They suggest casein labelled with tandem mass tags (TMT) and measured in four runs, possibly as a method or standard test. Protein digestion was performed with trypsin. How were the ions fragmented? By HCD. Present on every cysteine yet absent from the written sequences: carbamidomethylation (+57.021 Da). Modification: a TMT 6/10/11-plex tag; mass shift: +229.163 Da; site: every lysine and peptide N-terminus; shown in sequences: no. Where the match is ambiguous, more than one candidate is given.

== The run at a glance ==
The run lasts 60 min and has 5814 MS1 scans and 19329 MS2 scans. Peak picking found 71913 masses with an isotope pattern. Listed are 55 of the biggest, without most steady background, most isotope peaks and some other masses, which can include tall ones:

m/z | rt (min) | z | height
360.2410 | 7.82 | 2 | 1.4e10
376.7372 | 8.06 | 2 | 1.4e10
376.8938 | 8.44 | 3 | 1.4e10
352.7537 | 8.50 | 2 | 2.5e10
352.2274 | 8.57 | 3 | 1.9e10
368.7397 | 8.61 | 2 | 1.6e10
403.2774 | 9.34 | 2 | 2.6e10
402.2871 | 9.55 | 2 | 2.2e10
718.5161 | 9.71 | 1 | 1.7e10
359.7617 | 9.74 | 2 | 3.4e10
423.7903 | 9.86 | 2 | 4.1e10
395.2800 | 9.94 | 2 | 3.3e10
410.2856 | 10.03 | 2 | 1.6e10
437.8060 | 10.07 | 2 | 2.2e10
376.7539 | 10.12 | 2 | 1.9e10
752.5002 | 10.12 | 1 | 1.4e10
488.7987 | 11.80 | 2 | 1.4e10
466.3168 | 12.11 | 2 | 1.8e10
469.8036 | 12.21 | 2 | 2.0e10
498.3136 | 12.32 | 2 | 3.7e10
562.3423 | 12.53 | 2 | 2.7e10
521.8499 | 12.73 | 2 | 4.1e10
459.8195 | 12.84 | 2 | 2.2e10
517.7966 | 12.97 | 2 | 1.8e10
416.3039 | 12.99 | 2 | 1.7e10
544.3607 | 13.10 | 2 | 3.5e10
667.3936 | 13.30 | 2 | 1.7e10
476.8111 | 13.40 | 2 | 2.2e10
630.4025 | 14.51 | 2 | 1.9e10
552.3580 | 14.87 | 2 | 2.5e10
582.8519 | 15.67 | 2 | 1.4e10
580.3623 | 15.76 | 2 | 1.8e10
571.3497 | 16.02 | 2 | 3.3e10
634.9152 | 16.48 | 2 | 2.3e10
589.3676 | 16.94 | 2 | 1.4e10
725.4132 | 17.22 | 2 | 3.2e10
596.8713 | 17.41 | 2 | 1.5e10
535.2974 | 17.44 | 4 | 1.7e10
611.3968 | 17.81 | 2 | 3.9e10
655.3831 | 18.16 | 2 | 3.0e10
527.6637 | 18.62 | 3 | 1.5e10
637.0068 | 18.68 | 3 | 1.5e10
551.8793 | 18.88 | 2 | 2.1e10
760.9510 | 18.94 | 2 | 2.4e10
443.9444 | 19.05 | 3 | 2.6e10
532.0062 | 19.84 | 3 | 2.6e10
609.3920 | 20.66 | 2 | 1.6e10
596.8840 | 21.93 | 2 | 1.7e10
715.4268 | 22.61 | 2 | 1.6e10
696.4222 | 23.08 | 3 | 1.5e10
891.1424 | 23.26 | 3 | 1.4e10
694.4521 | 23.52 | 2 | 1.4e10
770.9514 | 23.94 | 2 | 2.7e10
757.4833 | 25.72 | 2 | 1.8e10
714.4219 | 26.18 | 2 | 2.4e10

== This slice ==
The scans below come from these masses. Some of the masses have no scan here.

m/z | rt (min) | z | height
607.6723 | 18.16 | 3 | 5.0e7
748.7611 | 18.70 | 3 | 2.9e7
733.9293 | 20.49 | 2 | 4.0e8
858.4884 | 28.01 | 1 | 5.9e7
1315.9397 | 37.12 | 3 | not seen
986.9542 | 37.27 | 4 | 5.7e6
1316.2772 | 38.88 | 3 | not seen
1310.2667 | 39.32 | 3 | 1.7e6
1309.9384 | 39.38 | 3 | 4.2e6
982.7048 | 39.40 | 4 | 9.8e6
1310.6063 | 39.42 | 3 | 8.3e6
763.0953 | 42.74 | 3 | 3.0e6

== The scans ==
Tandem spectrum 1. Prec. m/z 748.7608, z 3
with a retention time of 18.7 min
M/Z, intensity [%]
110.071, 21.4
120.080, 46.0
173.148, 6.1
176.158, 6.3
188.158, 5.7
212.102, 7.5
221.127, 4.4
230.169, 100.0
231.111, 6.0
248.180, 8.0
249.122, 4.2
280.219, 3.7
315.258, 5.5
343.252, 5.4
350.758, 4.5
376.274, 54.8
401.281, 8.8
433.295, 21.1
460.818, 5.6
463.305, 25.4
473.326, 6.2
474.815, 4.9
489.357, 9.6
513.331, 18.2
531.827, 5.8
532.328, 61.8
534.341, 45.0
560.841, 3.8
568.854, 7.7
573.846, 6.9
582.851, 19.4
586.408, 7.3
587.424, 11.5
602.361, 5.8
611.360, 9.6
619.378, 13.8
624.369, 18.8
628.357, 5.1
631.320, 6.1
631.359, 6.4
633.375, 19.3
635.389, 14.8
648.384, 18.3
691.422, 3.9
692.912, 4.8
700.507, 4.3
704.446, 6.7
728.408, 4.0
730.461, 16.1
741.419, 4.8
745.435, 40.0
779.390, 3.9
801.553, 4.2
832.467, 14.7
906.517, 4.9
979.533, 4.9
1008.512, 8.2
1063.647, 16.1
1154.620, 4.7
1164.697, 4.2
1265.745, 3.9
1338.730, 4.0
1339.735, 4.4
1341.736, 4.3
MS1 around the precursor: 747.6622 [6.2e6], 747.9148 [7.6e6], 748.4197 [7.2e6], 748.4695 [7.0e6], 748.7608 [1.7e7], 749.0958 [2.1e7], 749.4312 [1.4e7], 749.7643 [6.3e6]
Peaks accounted for: 376.274 [y1 +K]; 433.295 [y2 +G]; 534.341 [y3 +T]; 648.384 [y4 +N]; 745.435 [y5 +P]; 832.467 [y6 +S]; 979.533 [y7 +F]; 587.424 [b1 +K]; 700.507 [b2 +L]; 350.758 [b2++]; 801.553 [b3 +T]; 401.281 [b3++]; 474.815 [b4++ +F]; 1063.647 [b5 +D]; 532.328 [b5++]; 1164.697 [b6 +T]; 582.851 [b6++]; 1265.745 [b7 +T]; 633.375 [b7++]; 631.359 [y4-NH3]; 728.408 [y5-NH3]; 573.846 [b6-H2O++]; 624.369 [b7-H2O++]; 741.419 [b9-H2O++]; 212.102 [internal PN]; 221.127 [internal TF-CO]; 231.111 [internal TF-H2O]; 249.122 [internal TF]; 120.080 [imm(F)]; 230.169 [whole tag]
Match: KLTFDTTFSPNTGK
P(correct): 0.99

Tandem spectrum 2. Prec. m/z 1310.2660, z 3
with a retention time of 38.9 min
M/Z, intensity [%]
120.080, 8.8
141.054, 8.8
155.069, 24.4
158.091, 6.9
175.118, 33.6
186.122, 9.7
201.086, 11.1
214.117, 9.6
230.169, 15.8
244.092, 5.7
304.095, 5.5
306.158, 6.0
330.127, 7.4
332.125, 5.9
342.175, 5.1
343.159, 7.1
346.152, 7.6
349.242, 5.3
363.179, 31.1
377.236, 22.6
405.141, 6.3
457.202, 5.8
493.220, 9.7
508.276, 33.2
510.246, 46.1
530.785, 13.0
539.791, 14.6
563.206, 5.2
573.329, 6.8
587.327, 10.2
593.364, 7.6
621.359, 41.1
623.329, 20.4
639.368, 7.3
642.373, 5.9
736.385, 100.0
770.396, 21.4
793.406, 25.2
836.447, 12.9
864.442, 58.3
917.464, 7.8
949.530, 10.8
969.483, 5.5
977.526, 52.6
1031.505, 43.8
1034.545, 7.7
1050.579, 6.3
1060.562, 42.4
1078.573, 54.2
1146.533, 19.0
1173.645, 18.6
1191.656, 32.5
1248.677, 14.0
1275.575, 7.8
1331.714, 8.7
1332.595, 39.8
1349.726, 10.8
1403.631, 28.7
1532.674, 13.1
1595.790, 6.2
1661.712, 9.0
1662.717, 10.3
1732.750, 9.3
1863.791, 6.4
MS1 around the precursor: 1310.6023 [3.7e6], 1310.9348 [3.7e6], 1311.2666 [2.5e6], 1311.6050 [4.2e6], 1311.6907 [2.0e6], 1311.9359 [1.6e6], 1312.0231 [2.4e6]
Peaks accounted for: 175.118 [y1 +R]; 306.158 [y2 +M]; 363.179 [y3 +G]; 510.246 [y4 +F]; 623.329 [y5 +I]; 770.396 [y6 +F]; 917.464 [y7 +F]; 1031.505 [y8 +N]; 1146.533 [y9 +D]; 1275.575 [y10 +E]; 1332.595 [y11 +G]; 1403.631 [y12 +A]; 1532.674 [y13 +E]; 1661.712 [y14 +E]; 1732.750 [y15 +A]; 1863.791 [y16 +M]; 377.236 [b1 +F]; 508.276 [b2 +M]; 621.359 [b3 +L]; 736.385 [b4 +N[Deamidated]]; 793.406 [b5 +G]; 864.442 [b6 +A]; 977.526 [b7 +L]; 1078.573 [b8 +T]; 1191.656 [b9 +I]; 1248.677 [b10 +G]; 1349.726 [b11 +T]; 1595.790 [b13 +MD]; 158.091 [y1-NH3]; 346.152 [y3-NH3]; 493.220 [y4-NH3]; 1060.562 [b8-H2O]; 1173.645 [b9-H2O]; 1331.714 [b11-H2O]; 349.242 [a1]; 593.364 [a3]; 836.447 [a6]; 949.530 [a7]; 1050.579 [a8]; 186.122 [internal NV-CO]; 201.086 [internal AE]; 214.117 [internal NV]; 244.092 [internal N[Deamidated]GA]; 304.095 [internal MDG]; 330.127 [internal AEE]; 332.125 [internal EMA]; 342.175 [internal GANV]; 343.159 [internal NVE]; 405.141 [internal GTMD]; 120.080 [imm(F)]; 230.169 [whole tag]; 1662.717 [y14 iso1]
Match: FMLN[Deamidated]GALTIGTMDGANVEMAEEAGEDNFFIFGMR
P(correct): 0.99

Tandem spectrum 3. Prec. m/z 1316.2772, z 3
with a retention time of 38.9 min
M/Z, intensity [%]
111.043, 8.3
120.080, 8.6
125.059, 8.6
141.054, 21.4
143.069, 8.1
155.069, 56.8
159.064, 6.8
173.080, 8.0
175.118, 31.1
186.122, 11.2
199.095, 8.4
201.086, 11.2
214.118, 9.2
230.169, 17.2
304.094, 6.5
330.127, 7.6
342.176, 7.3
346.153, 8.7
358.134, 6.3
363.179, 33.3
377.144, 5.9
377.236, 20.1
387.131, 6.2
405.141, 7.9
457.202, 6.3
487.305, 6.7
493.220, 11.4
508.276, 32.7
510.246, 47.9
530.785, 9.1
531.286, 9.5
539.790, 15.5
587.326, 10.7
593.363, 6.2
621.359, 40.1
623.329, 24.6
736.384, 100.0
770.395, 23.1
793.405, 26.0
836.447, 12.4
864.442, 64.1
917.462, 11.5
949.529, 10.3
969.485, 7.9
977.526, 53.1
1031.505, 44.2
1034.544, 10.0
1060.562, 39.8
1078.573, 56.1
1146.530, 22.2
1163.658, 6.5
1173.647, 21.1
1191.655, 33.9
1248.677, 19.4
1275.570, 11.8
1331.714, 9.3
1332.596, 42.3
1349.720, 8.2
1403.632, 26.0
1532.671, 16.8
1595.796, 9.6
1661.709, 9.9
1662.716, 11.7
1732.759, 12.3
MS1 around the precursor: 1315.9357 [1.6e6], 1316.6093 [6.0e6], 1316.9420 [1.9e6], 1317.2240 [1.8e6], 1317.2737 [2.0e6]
Peaks accounted for: 175.118 [y1 +R]; 363.179 [y3 +GM]; 510.246 [y4 +F]; 623.329 [y5 +I]; 770.395 [y6 +F]; 917.462 [y7 +F]; 1031.505 [y8 +N]; 1146.530 [y9 +D]; 1275.570 [y10 +E]; 1332.596 [y11 +G]; 1403.632 [y12 +A]; 1532.671 [y13 +E]; 1661.709 [y14 +E]; 1732.759 [y15 +A]; 1662.716 [y31++]; 377.236 [b1 +F]; 508.276 [b2 +M]; 621.359 [b3 +L]; 736.384 [b4 +N[Deamidated]]; 793.405 [b5 +G]; 864.442 [b6 +A]; 977.526 [b7 +L]; 1078.573 [b8 +T]; 1191.655 [b9 +I]; 1248.677 [b10 +G]; 1349.720 [b11 +T]; 346.153 [y3-NH3]; 493.220 [y4-NH3]; 1060.562 [b8-H2O]; 1173.647 [b9-H2O]; 1331.714 [b11-H2O]; 593.363 [a3]; 836.447 [a6]; 949.529 [a7]; 1163.658 [a9]; 186.122 [internal NV-CO]; 201.086 [internal AE]; 214.118 [internal NV]; 330.127 [internal AEE]; 342.176 [internal GANV]; 358.134 [internal DGAN]; 377.144 [internal DNF]; 120.080 [imm(F)]; 230.169 [whole tag]
Match: FMLN[Deamidated]GALTIGTM[Oxidation]DGANVEMAEEAGEDNFFIFGMR at M+2
P(correct): 0.90

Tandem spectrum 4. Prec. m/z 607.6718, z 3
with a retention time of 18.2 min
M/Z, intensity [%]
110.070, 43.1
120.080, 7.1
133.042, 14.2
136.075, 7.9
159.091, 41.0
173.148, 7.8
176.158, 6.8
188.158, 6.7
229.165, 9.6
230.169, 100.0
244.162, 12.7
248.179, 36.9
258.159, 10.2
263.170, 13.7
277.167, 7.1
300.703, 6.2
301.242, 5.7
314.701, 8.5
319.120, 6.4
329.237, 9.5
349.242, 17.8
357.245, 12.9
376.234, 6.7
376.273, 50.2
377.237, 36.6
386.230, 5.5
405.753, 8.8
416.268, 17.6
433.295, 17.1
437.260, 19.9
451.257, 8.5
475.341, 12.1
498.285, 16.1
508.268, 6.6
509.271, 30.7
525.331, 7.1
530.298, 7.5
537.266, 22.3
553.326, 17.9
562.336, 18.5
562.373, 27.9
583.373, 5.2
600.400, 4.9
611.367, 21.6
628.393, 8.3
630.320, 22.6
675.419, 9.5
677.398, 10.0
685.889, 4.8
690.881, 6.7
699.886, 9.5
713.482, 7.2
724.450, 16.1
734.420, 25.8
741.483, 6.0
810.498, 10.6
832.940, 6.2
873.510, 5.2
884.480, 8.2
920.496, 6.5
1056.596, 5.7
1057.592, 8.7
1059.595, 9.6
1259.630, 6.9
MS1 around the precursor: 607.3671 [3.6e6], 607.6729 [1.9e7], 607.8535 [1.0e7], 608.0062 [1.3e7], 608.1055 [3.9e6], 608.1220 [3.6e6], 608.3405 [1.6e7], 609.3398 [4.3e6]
Peaks accounted for: 376.273 [y1 +K]; 475.341 [y2 +V]; 562.373 [y3 +S]; 677.398 [y4 +D]; 734.420 [y5 +G]; 920.496 [y6 +W]; 258.159 [b2++ +RE]; 628.393 [b3 +L]; 314.701 [b3++]; 741.483 [b4 +I]; 451.257 [b5++ +C]; 1259.630 [b8 +WGD]; 630.320 [b8++]; 498.285 [b2-NH3]; 611.367 [b3-NH3]; 724.450 [b4-NH3]; 884.480 [b5-NH3]; 600.400 [a3]; 713.482 [a4]; 133.042 [imm(C(cam))]; 159.091 [imm(W)]; 230.169 [whole tag]
Match: RELICWGDSVK
P(correct): 0.99

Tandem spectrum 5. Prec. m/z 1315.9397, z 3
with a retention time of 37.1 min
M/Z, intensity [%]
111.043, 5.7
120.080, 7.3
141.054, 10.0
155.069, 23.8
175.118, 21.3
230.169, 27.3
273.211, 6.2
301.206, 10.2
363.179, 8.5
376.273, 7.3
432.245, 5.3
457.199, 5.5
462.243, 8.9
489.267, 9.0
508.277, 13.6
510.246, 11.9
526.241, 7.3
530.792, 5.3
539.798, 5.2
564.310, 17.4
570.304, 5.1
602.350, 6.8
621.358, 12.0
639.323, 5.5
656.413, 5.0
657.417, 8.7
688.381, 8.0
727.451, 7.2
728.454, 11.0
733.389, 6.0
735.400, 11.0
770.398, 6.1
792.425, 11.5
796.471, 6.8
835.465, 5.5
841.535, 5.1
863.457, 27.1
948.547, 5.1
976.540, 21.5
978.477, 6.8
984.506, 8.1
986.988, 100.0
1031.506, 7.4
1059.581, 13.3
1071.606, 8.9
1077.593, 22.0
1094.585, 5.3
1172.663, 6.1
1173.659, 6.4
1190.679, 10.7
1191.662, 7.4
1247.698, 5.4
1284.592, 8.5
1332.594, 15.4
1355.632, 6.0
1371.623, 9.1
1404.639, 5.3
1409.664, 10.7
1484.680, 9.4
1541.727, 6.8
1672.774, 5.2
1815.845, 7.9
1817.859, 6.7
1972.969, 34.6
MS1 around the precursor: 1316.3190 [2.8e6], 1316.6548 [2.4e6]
Peaks accounted for: 175.118 [y1 +R]; 363.179 [y3 +GM]; 510.246 [y4 +F]; 770.398 [y6 +FI]; 1031.506 [y8 +NF]; 1332.594 [y11 +GED]; 508.277 [b2 +FM]; 621.358 [b3 +L]; 735.400 [b4 +N]; 792.425 [b5 +G]; 863.457 [b6 +A]; 976.540 [b7 +L]; 1077.593 [b8 +T]; 1190.679 [b9 +I]; 1247.698 [b10 +G]; 1059.581 [b8-H2O]; 1172.663 [b9-H2O]; 1173.659 [b9-NH3]; 835.465 [a6]; 948.547 [a7]; 120.080 [imm(F)]; 230.169 [whole tag]
Match: FMLNGALTIGTMDGANVEM[Oxidation]AEEAGEDNFFIFGMR at M+2
P(correct): 0.45
Runners-up: FMLNGALTIGTM[Oxidation]DGANVEMAEEAGEDNFFIFGMR at M+2, 0.45
These differ only in where the modification sits.

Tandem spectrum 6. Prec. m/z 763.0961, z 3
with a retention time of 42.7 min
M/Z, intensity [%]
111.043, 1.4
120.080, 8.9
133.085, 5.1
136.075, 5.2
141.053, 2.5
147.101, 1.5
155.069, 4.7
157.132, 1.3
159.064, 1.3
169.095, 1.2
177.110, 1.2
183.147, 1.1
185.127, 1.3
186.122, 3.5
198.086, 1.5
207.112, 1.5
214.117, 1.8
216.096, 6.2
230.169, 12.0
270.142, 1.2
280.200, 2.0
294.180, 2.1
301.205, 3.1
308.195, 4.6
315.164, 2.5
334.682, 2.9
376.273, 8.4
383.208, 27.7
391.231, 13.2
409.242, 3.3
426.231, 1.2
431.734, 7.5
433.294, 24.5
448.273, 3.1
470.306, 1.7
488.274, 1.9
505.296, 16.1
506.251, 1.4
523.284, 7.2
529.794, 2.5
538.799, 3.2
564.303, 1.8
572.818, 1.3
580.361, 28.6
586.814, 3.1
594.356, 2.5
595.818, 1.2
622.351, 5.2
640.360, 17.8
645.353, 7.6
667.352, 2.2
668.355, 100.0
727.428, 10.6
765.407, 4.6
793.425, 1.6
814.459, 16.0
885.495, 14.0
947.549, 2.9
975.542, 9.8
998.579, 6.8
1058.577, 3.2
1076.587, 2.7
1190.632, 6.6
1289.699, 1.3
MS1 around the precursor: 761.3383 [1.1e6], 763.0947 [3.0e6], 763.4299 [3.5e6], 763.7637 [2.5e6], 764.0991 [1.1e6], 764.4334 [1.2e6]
Peaks accounted for: 376.273 [y1 +K]; 433.294 [y2 +G]; 580.361 [y3 +F]; 727.428 [y4 +F]; 814.459 [y5 +S]; 885.495 [y6 +A]; 998.579 [y7 +L]; 301.205 [b1 +A]; 448.273 [b2 +F]; 505.296 [b3 +G]; 668.355 [b4 +Y]; 765.407 [b5 +P]; 975.542 [b7 +PL]; 1076.587 [b8 +T]; 1190.632 [b9 +N]; 1289.699 [b10 +V]; 1058.577 [b8-H2O]; 640.360 [a4]; 947.549 [a7]; 157.132 [internal LA-CO]; 185.127 [internal LA]; 186.122 [internal NV-CO]; 198.086 [internal TN-H2O]; 214.117 [internal NV]; 216.096 [internal TN]; 308.195 [internal PPL]; 315.164 [internal TNV]; 409.242 [internal PPLT]; 426.231 [internal PLTN]; 523.284 [internal PPLTN]; 622.351 [internal PPLTNV]; 120.080 [imm(F)]; 136.075 [imm(Y)]; 230.169 [whole tag]
Match: AFGYPPLTNVLASFFGK
P(correct): 0.99

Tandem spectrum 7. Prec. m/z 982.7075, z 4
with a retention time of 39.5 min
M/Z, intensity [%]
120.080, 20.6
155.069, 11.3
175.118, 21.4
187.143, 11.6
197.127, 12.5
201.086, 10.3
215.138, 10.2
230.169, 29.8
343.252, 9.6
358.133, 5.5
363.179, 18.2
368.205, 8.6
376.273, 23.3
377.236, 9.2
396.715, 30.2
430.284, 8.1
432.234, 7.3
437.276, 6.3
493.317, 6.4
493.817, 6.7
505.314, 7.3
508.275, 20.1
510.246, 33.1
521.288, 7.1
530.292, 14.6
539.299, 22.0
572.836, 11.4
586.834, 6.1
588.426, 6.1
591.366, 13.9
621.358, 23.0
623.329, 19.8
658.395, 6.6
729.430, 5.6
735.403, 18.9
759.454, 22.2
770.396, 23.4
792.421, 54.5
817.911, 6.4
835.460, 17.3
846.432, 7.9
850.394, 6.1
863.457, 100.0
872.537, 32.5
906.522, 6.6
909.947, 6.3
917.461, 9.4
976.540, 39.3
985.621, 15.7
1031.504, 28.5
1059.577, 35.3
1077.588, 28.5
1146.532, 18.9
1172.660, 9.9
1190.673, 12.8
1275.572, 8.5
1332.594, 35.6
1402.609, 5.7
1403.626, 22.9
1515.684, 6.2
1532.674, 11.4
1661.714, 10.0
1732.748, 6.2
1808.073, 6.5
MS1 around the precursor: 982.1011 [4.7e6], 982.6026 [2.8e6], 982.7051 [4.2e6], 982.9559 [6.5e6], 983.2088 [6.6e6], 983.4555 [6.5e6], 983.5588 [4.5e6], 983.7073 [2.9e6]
Against scan 2, this peptide measures about 0.98 Da lighter. Shared peaks include scan 2's y8, y9, y10, y11, y12, y13, y14 and y15. Shifted by that mass: that scan's b4 to 735.403, b5 to 792.421, b6 to 863.457, b7 to 976.540, b8 to 1077.588.
Peaks accounted for: 175.118 [y1 +R]; 363.179 [y3 +GM]; 510.246 [y4 +F]; 623.329 [y5 +I]; 770.396 [y6 +F]; 917.461 [y7 +F]; 1031.504 [y8 +N]; 1146.532 [y9 +D]; 1275.572 [y10 +E]; 1332.594 [y11 +G]; 1403.626 [y12 +A]; 1532.674 [y13 +E]; 1661.714 [y14 +E]; 1732.748 [y15 +A]; 377.236 [b1 +F]; 508.275 [b2 +M]; 621.358 [b3 +L]; 735.403 [b4 +N]; 792.421 [b5 +G]; 863.457 [b6 +A]; 976.540 [b7 +L]; 1077.588 [b8 +T]; 1190.673 [b9 +I]; 846.432 [b6-NH3]; 1059.577 [b8-H2O]; 1172.660 [b9-H2O]; 835.460 [a6]; 187.143 [internal LT-CO]; 197.127 [internal LT-H2O]; 201.086 [internal AE]; 215.138 [internal LT]; 358.133 [internal DGAN]; 120.080 [imm(F)]; 230.169 [whole tag]
Match: FMLNGALTIGTMDGANVEMAEEAGEDNFFIFGMR
P(correct): 0.99

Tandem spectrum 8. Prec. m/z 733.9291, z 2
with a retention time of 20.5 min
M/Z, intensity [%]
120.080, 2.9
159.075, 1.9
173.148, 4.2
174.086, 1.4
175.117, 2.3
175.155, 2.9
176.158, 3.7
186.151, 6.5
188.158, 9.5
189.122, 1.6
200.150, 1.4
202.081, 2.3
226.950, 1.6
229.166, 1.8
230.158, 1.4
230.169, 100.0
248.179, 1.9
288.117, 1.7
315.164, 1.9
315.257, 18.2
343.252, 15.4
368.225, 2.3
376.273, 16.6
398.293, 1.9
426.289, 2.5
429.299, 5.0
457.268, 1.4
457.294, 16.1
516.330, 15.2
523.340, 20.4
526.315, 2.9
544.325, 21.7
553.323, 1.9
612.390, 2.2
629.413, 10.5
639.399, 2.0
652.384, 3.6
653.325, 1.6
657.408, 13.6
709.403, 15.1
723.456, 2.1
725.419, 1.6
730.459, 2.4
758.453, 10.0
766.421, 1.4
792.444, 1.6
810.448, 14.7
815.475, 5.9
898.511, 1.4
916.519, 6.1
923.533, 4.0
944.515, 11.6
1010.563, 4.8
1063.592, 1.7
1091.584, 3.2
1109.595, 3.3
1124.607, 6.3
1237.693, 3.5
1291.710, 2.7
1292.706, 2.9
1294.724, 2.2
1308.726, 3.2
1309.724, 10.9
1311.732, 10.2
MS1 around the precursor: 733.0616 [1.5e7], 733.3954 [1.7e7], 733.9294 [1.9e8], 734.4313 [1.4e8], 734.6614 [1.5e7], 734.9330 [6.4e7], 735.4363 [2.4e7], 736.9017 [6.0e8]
Peaks accounted for: 376.273 [y1 +K]; 523.340 [y2 +F]; 652.384 [y3 +E]; 709.403 [y4 +G]; 810.448 [y5 +T]; 923.533 [y6 +L]; 1010.563 [y7 +S]; 1124.607 [y8 +N]; 343.252 [b1 +L]; 457.294 [b2 +N]; 544.325 [b3 +S]; 657.408 [b4 +L]; 758.453 [b5 +T]; 815.475 [b6 +G]; 944.515 [b7 +E]; 1091.584 [b8 +F]; 792.444 [y5-H2O]; 526.315 [b3-H2O]; 639.399 [b4-H2O]; 315.257 [a1]; 429.299 [a2]; 516.330 [a3]; 629.413 [a4]; 730.459 [a5]; 916.519 [a7]; 1063.592 [a8]; 725.419 [prec-NH3++]; 159.075 [internal TG]; 174.086 [internal NS-CO]; 202.081 [internal NS]; 288.117 [internal TGE]; 315.164 [internal NSL]; 120.080 [imm(F)]; 230.169 [whole tag]
Match: LNSLTGEFK
P(correct): 0.99

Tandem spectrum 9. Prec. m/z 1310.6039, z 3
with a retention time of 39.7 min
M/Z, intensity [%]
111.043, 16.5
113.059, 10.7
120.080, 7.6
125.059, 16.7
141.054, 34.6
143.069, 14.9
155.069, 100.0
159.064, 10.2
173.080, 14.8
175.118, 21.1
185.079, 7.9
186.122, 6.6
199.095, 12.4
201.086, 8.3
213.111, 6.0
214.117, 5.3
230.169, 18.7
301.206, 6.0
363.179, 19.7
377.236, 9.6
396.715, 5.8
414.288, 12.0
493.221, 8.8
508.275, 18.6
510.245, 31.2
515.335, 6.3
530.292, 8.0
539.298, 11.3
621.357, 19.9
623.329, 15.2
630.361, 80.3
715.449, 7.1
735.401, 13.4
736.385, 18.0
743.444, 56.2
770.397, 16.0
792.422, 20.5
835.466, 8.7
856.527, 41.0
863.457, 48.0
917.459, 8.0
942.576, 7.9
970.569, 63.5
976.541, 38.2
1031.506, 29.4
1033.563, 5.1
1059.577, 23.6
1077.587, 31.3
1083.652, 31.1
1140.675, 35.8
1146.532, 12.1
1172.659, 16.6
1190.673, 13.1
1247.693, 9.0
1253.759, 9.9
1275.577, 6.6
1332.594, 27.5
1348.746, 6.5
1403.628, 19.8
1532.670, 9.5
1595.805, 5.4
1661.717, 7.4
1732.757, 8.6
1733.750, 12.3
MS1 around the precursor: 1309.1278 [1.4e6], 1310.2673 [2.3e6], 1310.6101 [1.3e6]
Peaks accounted for: 175.118 [y1 +R]; 363.179 [y3 +GM]; 510.245 [y4 +F]; 623.329 [y5 +I]; 770.397 [y6 +F]; 917.459 [y7 +F]; 1031.506 [y8 +N]; 1146.532 [y9 +D]; 1275.577 [y10 +E]; 1332.594 [y11 +G]; 1403.628 [y12 +A]; 1532.670 [y13 +E]; 1661.717 [y14 +E]; 1732.757 [y15 +A]; 377.236 [b1 +F]; 508.275 [b2 +M]; 621.357 [b3 +L]; 735.401 [b4 +N]; 792.422 [b5 +G]; 863.457 [b6 +A]; 976.541 [b7 +L]; 1077.587 [b8 +T]; 1190.673 [b9 +I]; 1247.693 [b10 +G]; 1348.746 [b11 +T]; 493.221 [y4-NH3]; 1059.577 [b8-H2O]; 1172.659 [b9-H2O]; 835.466 [a6]; 186.122 [internal NV-CO]; 201.086 [internal AE]; 214.117 [internal NV]; 120.080 [imm(F)]; 230.169 [whole tag]; 1733.750 [y15 iso1]
Match: FMLNGALTIGTMDGANVEMAEEAGEDNFFIFGMR at M+2
P(correct): 0.70
Runners-up: FMLNGALTIGTMDGAN[Deamidated]VEMAEEAGEDNFFIFGMR at M+1, 0.25
The 1 Da shift has two readings: isotope or deamidation.

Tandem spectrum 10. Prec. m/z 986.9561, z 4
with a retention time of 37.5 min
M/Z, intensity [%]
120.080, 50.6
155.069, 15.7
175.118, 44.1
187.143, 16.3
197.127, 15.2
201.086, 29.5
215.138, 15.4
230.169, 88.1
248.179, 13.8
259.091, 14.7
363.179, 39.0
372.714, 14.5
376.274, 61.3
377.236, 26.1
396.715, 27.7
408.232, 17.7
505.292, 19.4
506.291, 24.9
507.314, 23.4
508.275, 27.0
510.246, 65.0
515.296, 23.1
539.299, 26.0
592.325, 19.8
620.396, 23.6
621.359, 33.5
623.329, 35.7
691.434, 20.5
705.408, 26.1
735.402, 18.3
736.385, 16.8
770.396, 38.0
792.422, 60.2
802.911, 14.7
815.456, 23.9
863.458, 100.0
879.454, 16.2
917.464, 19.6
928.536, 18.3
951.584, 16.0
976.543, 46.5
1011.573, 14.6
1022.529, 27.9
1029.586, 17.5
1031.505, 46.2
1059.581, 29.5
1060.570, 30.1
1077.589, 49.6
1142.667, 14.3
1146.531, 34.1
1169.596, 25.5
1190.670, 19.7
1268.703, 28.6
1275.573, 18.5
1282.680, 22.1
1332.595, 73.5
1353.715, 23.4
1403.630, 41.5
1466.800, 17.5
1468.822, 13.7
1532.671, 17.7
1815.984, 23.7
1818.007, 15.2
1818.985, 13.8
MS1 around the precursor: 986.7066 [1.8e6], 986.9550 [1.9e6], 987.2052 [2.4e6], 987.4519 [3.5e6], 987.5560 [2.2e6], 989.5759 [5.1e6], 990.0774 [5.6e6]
Peaks accounted for: 175.118 [y1 +R]; 363.179 [y3 +GM]; 510.246 [y4 +F]; 623.329 [y5 +I]; 770.396 [y6 +F]; 917.464 [y7 +F]; 1031.505 [y8 +N]; 1146.531 [y9 +D]; 1275.573 [y10 +E]; 1332.595 [y11 +G]; 1403.630 [y12 +A]; 1532.671 [y13 +E]; 377.236 [b1 +F]; 508.275 [b2 +M]; 621.359 [b3 +L]; 735.402 [b4 +N]; 792.422 [b5 +G]; 863.458 [b6 +A]; 976.543 [b7 +L]; 1077.589 [b8 +T]; 1190.670 [b9 +I]; 1059.581 [b8-H2O]; 1060.570 [b8-NH3]; 187.143 [internal LT-CO]; 197.127 [internal LT-H2O]; 201.086 [internal AE]; 215.138 [internal LT]; 259.091 [internal EE]; 120.080 [imm(F)]; 230.169 [whole tag]
Match: FMLNGALTIGTM[Oxidation]DGANVEMAEEAGEDNFFIFGMR at M+1
P(correct): 0.50
Runners-up: FMLNGALTIGTMDGANVEM[Oxidation]AEEAGEDNFFIFGMR at M+1, 0.45
These differ only in where the modification sits.

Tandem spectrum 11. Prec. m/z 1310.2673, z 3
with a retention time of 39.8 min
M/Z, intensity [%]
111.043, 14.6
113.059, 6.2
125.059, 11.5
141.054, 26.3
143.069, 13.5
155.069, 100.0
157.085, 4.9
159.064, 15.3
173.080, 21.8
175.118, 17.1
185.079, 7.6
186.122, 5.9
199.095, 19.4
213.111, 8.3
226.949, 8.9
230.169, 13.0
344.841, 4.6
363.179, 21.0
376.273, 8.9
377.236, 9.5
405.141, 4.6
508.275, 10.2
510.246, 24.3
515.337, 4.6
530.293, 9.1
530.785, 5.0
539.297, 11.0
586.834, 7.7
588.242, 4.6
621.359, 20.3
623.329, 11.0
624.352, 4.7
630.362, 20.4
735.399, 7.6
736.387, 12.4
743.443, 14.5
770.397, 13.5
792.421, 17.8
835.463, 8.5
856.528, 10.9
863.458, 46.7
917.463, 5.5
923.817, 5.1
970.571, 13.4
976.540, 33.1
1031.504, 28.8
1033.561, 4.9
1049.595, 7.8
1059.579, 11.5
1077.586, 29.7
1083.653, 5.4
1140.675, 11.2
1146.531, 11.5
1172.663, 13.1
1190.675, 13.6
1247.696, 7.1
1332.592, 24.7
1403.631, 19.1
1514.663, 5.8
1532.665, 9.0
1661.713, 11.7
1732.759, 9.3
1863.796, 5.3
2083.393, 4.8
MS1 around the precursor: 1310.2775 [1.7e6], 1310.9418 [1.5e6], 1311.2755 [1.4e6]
The same precursor as scan 2. A modification may sit on another residue here, which would move the fragments between the two sites. Recurring here: scan 2's y8, y9, y11, y12, y13, y14, y15 and y16.
Peaks accounted for: 175.118 [y1 +R]; 363.179 [y3 +GM]; 510.246 [y4 +F]; 623.329 [y5 +I]; 770.397 [y6 +F]; 917.463 [y7 +F]; 1031.504 [y8 +N]; 1146.531 [y9 +D]; 1332.592 [y11 +GE]; 1403.631 [y12 +A]; 1532.665 [y13 +E]; 1661.713 [y14 +E]; 1732.759 [y15 +A]; 1863.796 [y16 +M]; 377.236 [b1 +F]; 508.275 [b2 +M]; 621.359 [b3 +L]; 735.399 [b4 +N]; 792.421 [b5 +G]; 863.458 [b6 +A]; 976.540 [b7 +L]; 1077.586 [b8 +T]; 1190.675 [b9 +I]; 1247.696 [b10 +G]; 1514.663 [y13-H2O]; 1059.579 [b8-H2O]; 1172.663 [b9-H2O]; 835.463 [a6]; 1049.595 [a8]; 405.141 [internal GTMD]; 230.169 [whole tag]
Match: FMLNGALTIGTMDGAN[Deamidated]VEMAEEAGEDNFFIFGMR
P(correct): 0.75
Runners-up: FMLNGALTIGTMDGANVEMAEEAGEDNFFIFGMR at M+1, 0.15
The 1 Da shift has two readings: isotope or deamidation.

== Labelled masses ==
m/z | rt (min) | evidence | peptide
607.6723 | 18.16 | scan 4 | RELICWGDSVK
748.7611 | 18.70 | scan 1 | KLTFDTTFSPNTGK
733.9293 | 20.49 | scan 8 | LNSLTGEFK
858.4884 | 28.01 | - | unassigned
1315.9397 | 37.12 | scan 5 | FMLNGALTIGTMDGANVEM[Oxidation]AEEAGEDNFFIFGMR at M+2 (site uncertain)
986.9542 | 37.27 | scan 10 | FMLNGALTIGTM[Oxidation]DGANVEMAEEAGEDNFFIFGMR at M+1 (site uncertain)
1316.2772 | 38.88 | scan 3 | FMLN[Deamidated]GALTIGTM[Oxidation]DGANVEMAEEAGEDNFFIFGMR at M+2
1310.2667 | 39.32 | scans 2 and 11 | FMLN[Deamidated]GALTIGTMDGANVEMAEEAGEDNFFIFGMR
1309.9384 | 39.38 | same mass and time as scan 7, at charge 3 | FMLNGALTIGTMDGANVEMAEEAGEDNFFIFGMR
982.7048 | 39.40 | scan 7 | FMLNGALTIGTMDGANVEMAEEAGEDNFFIFGMR
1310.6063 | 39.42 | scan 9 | FMLNGALTIGTMDGANVEMAEEAGEDNFFIFGMR at M+2 (uncertain)
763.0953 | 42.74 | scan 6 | AFGYPPLTNVLASFFGK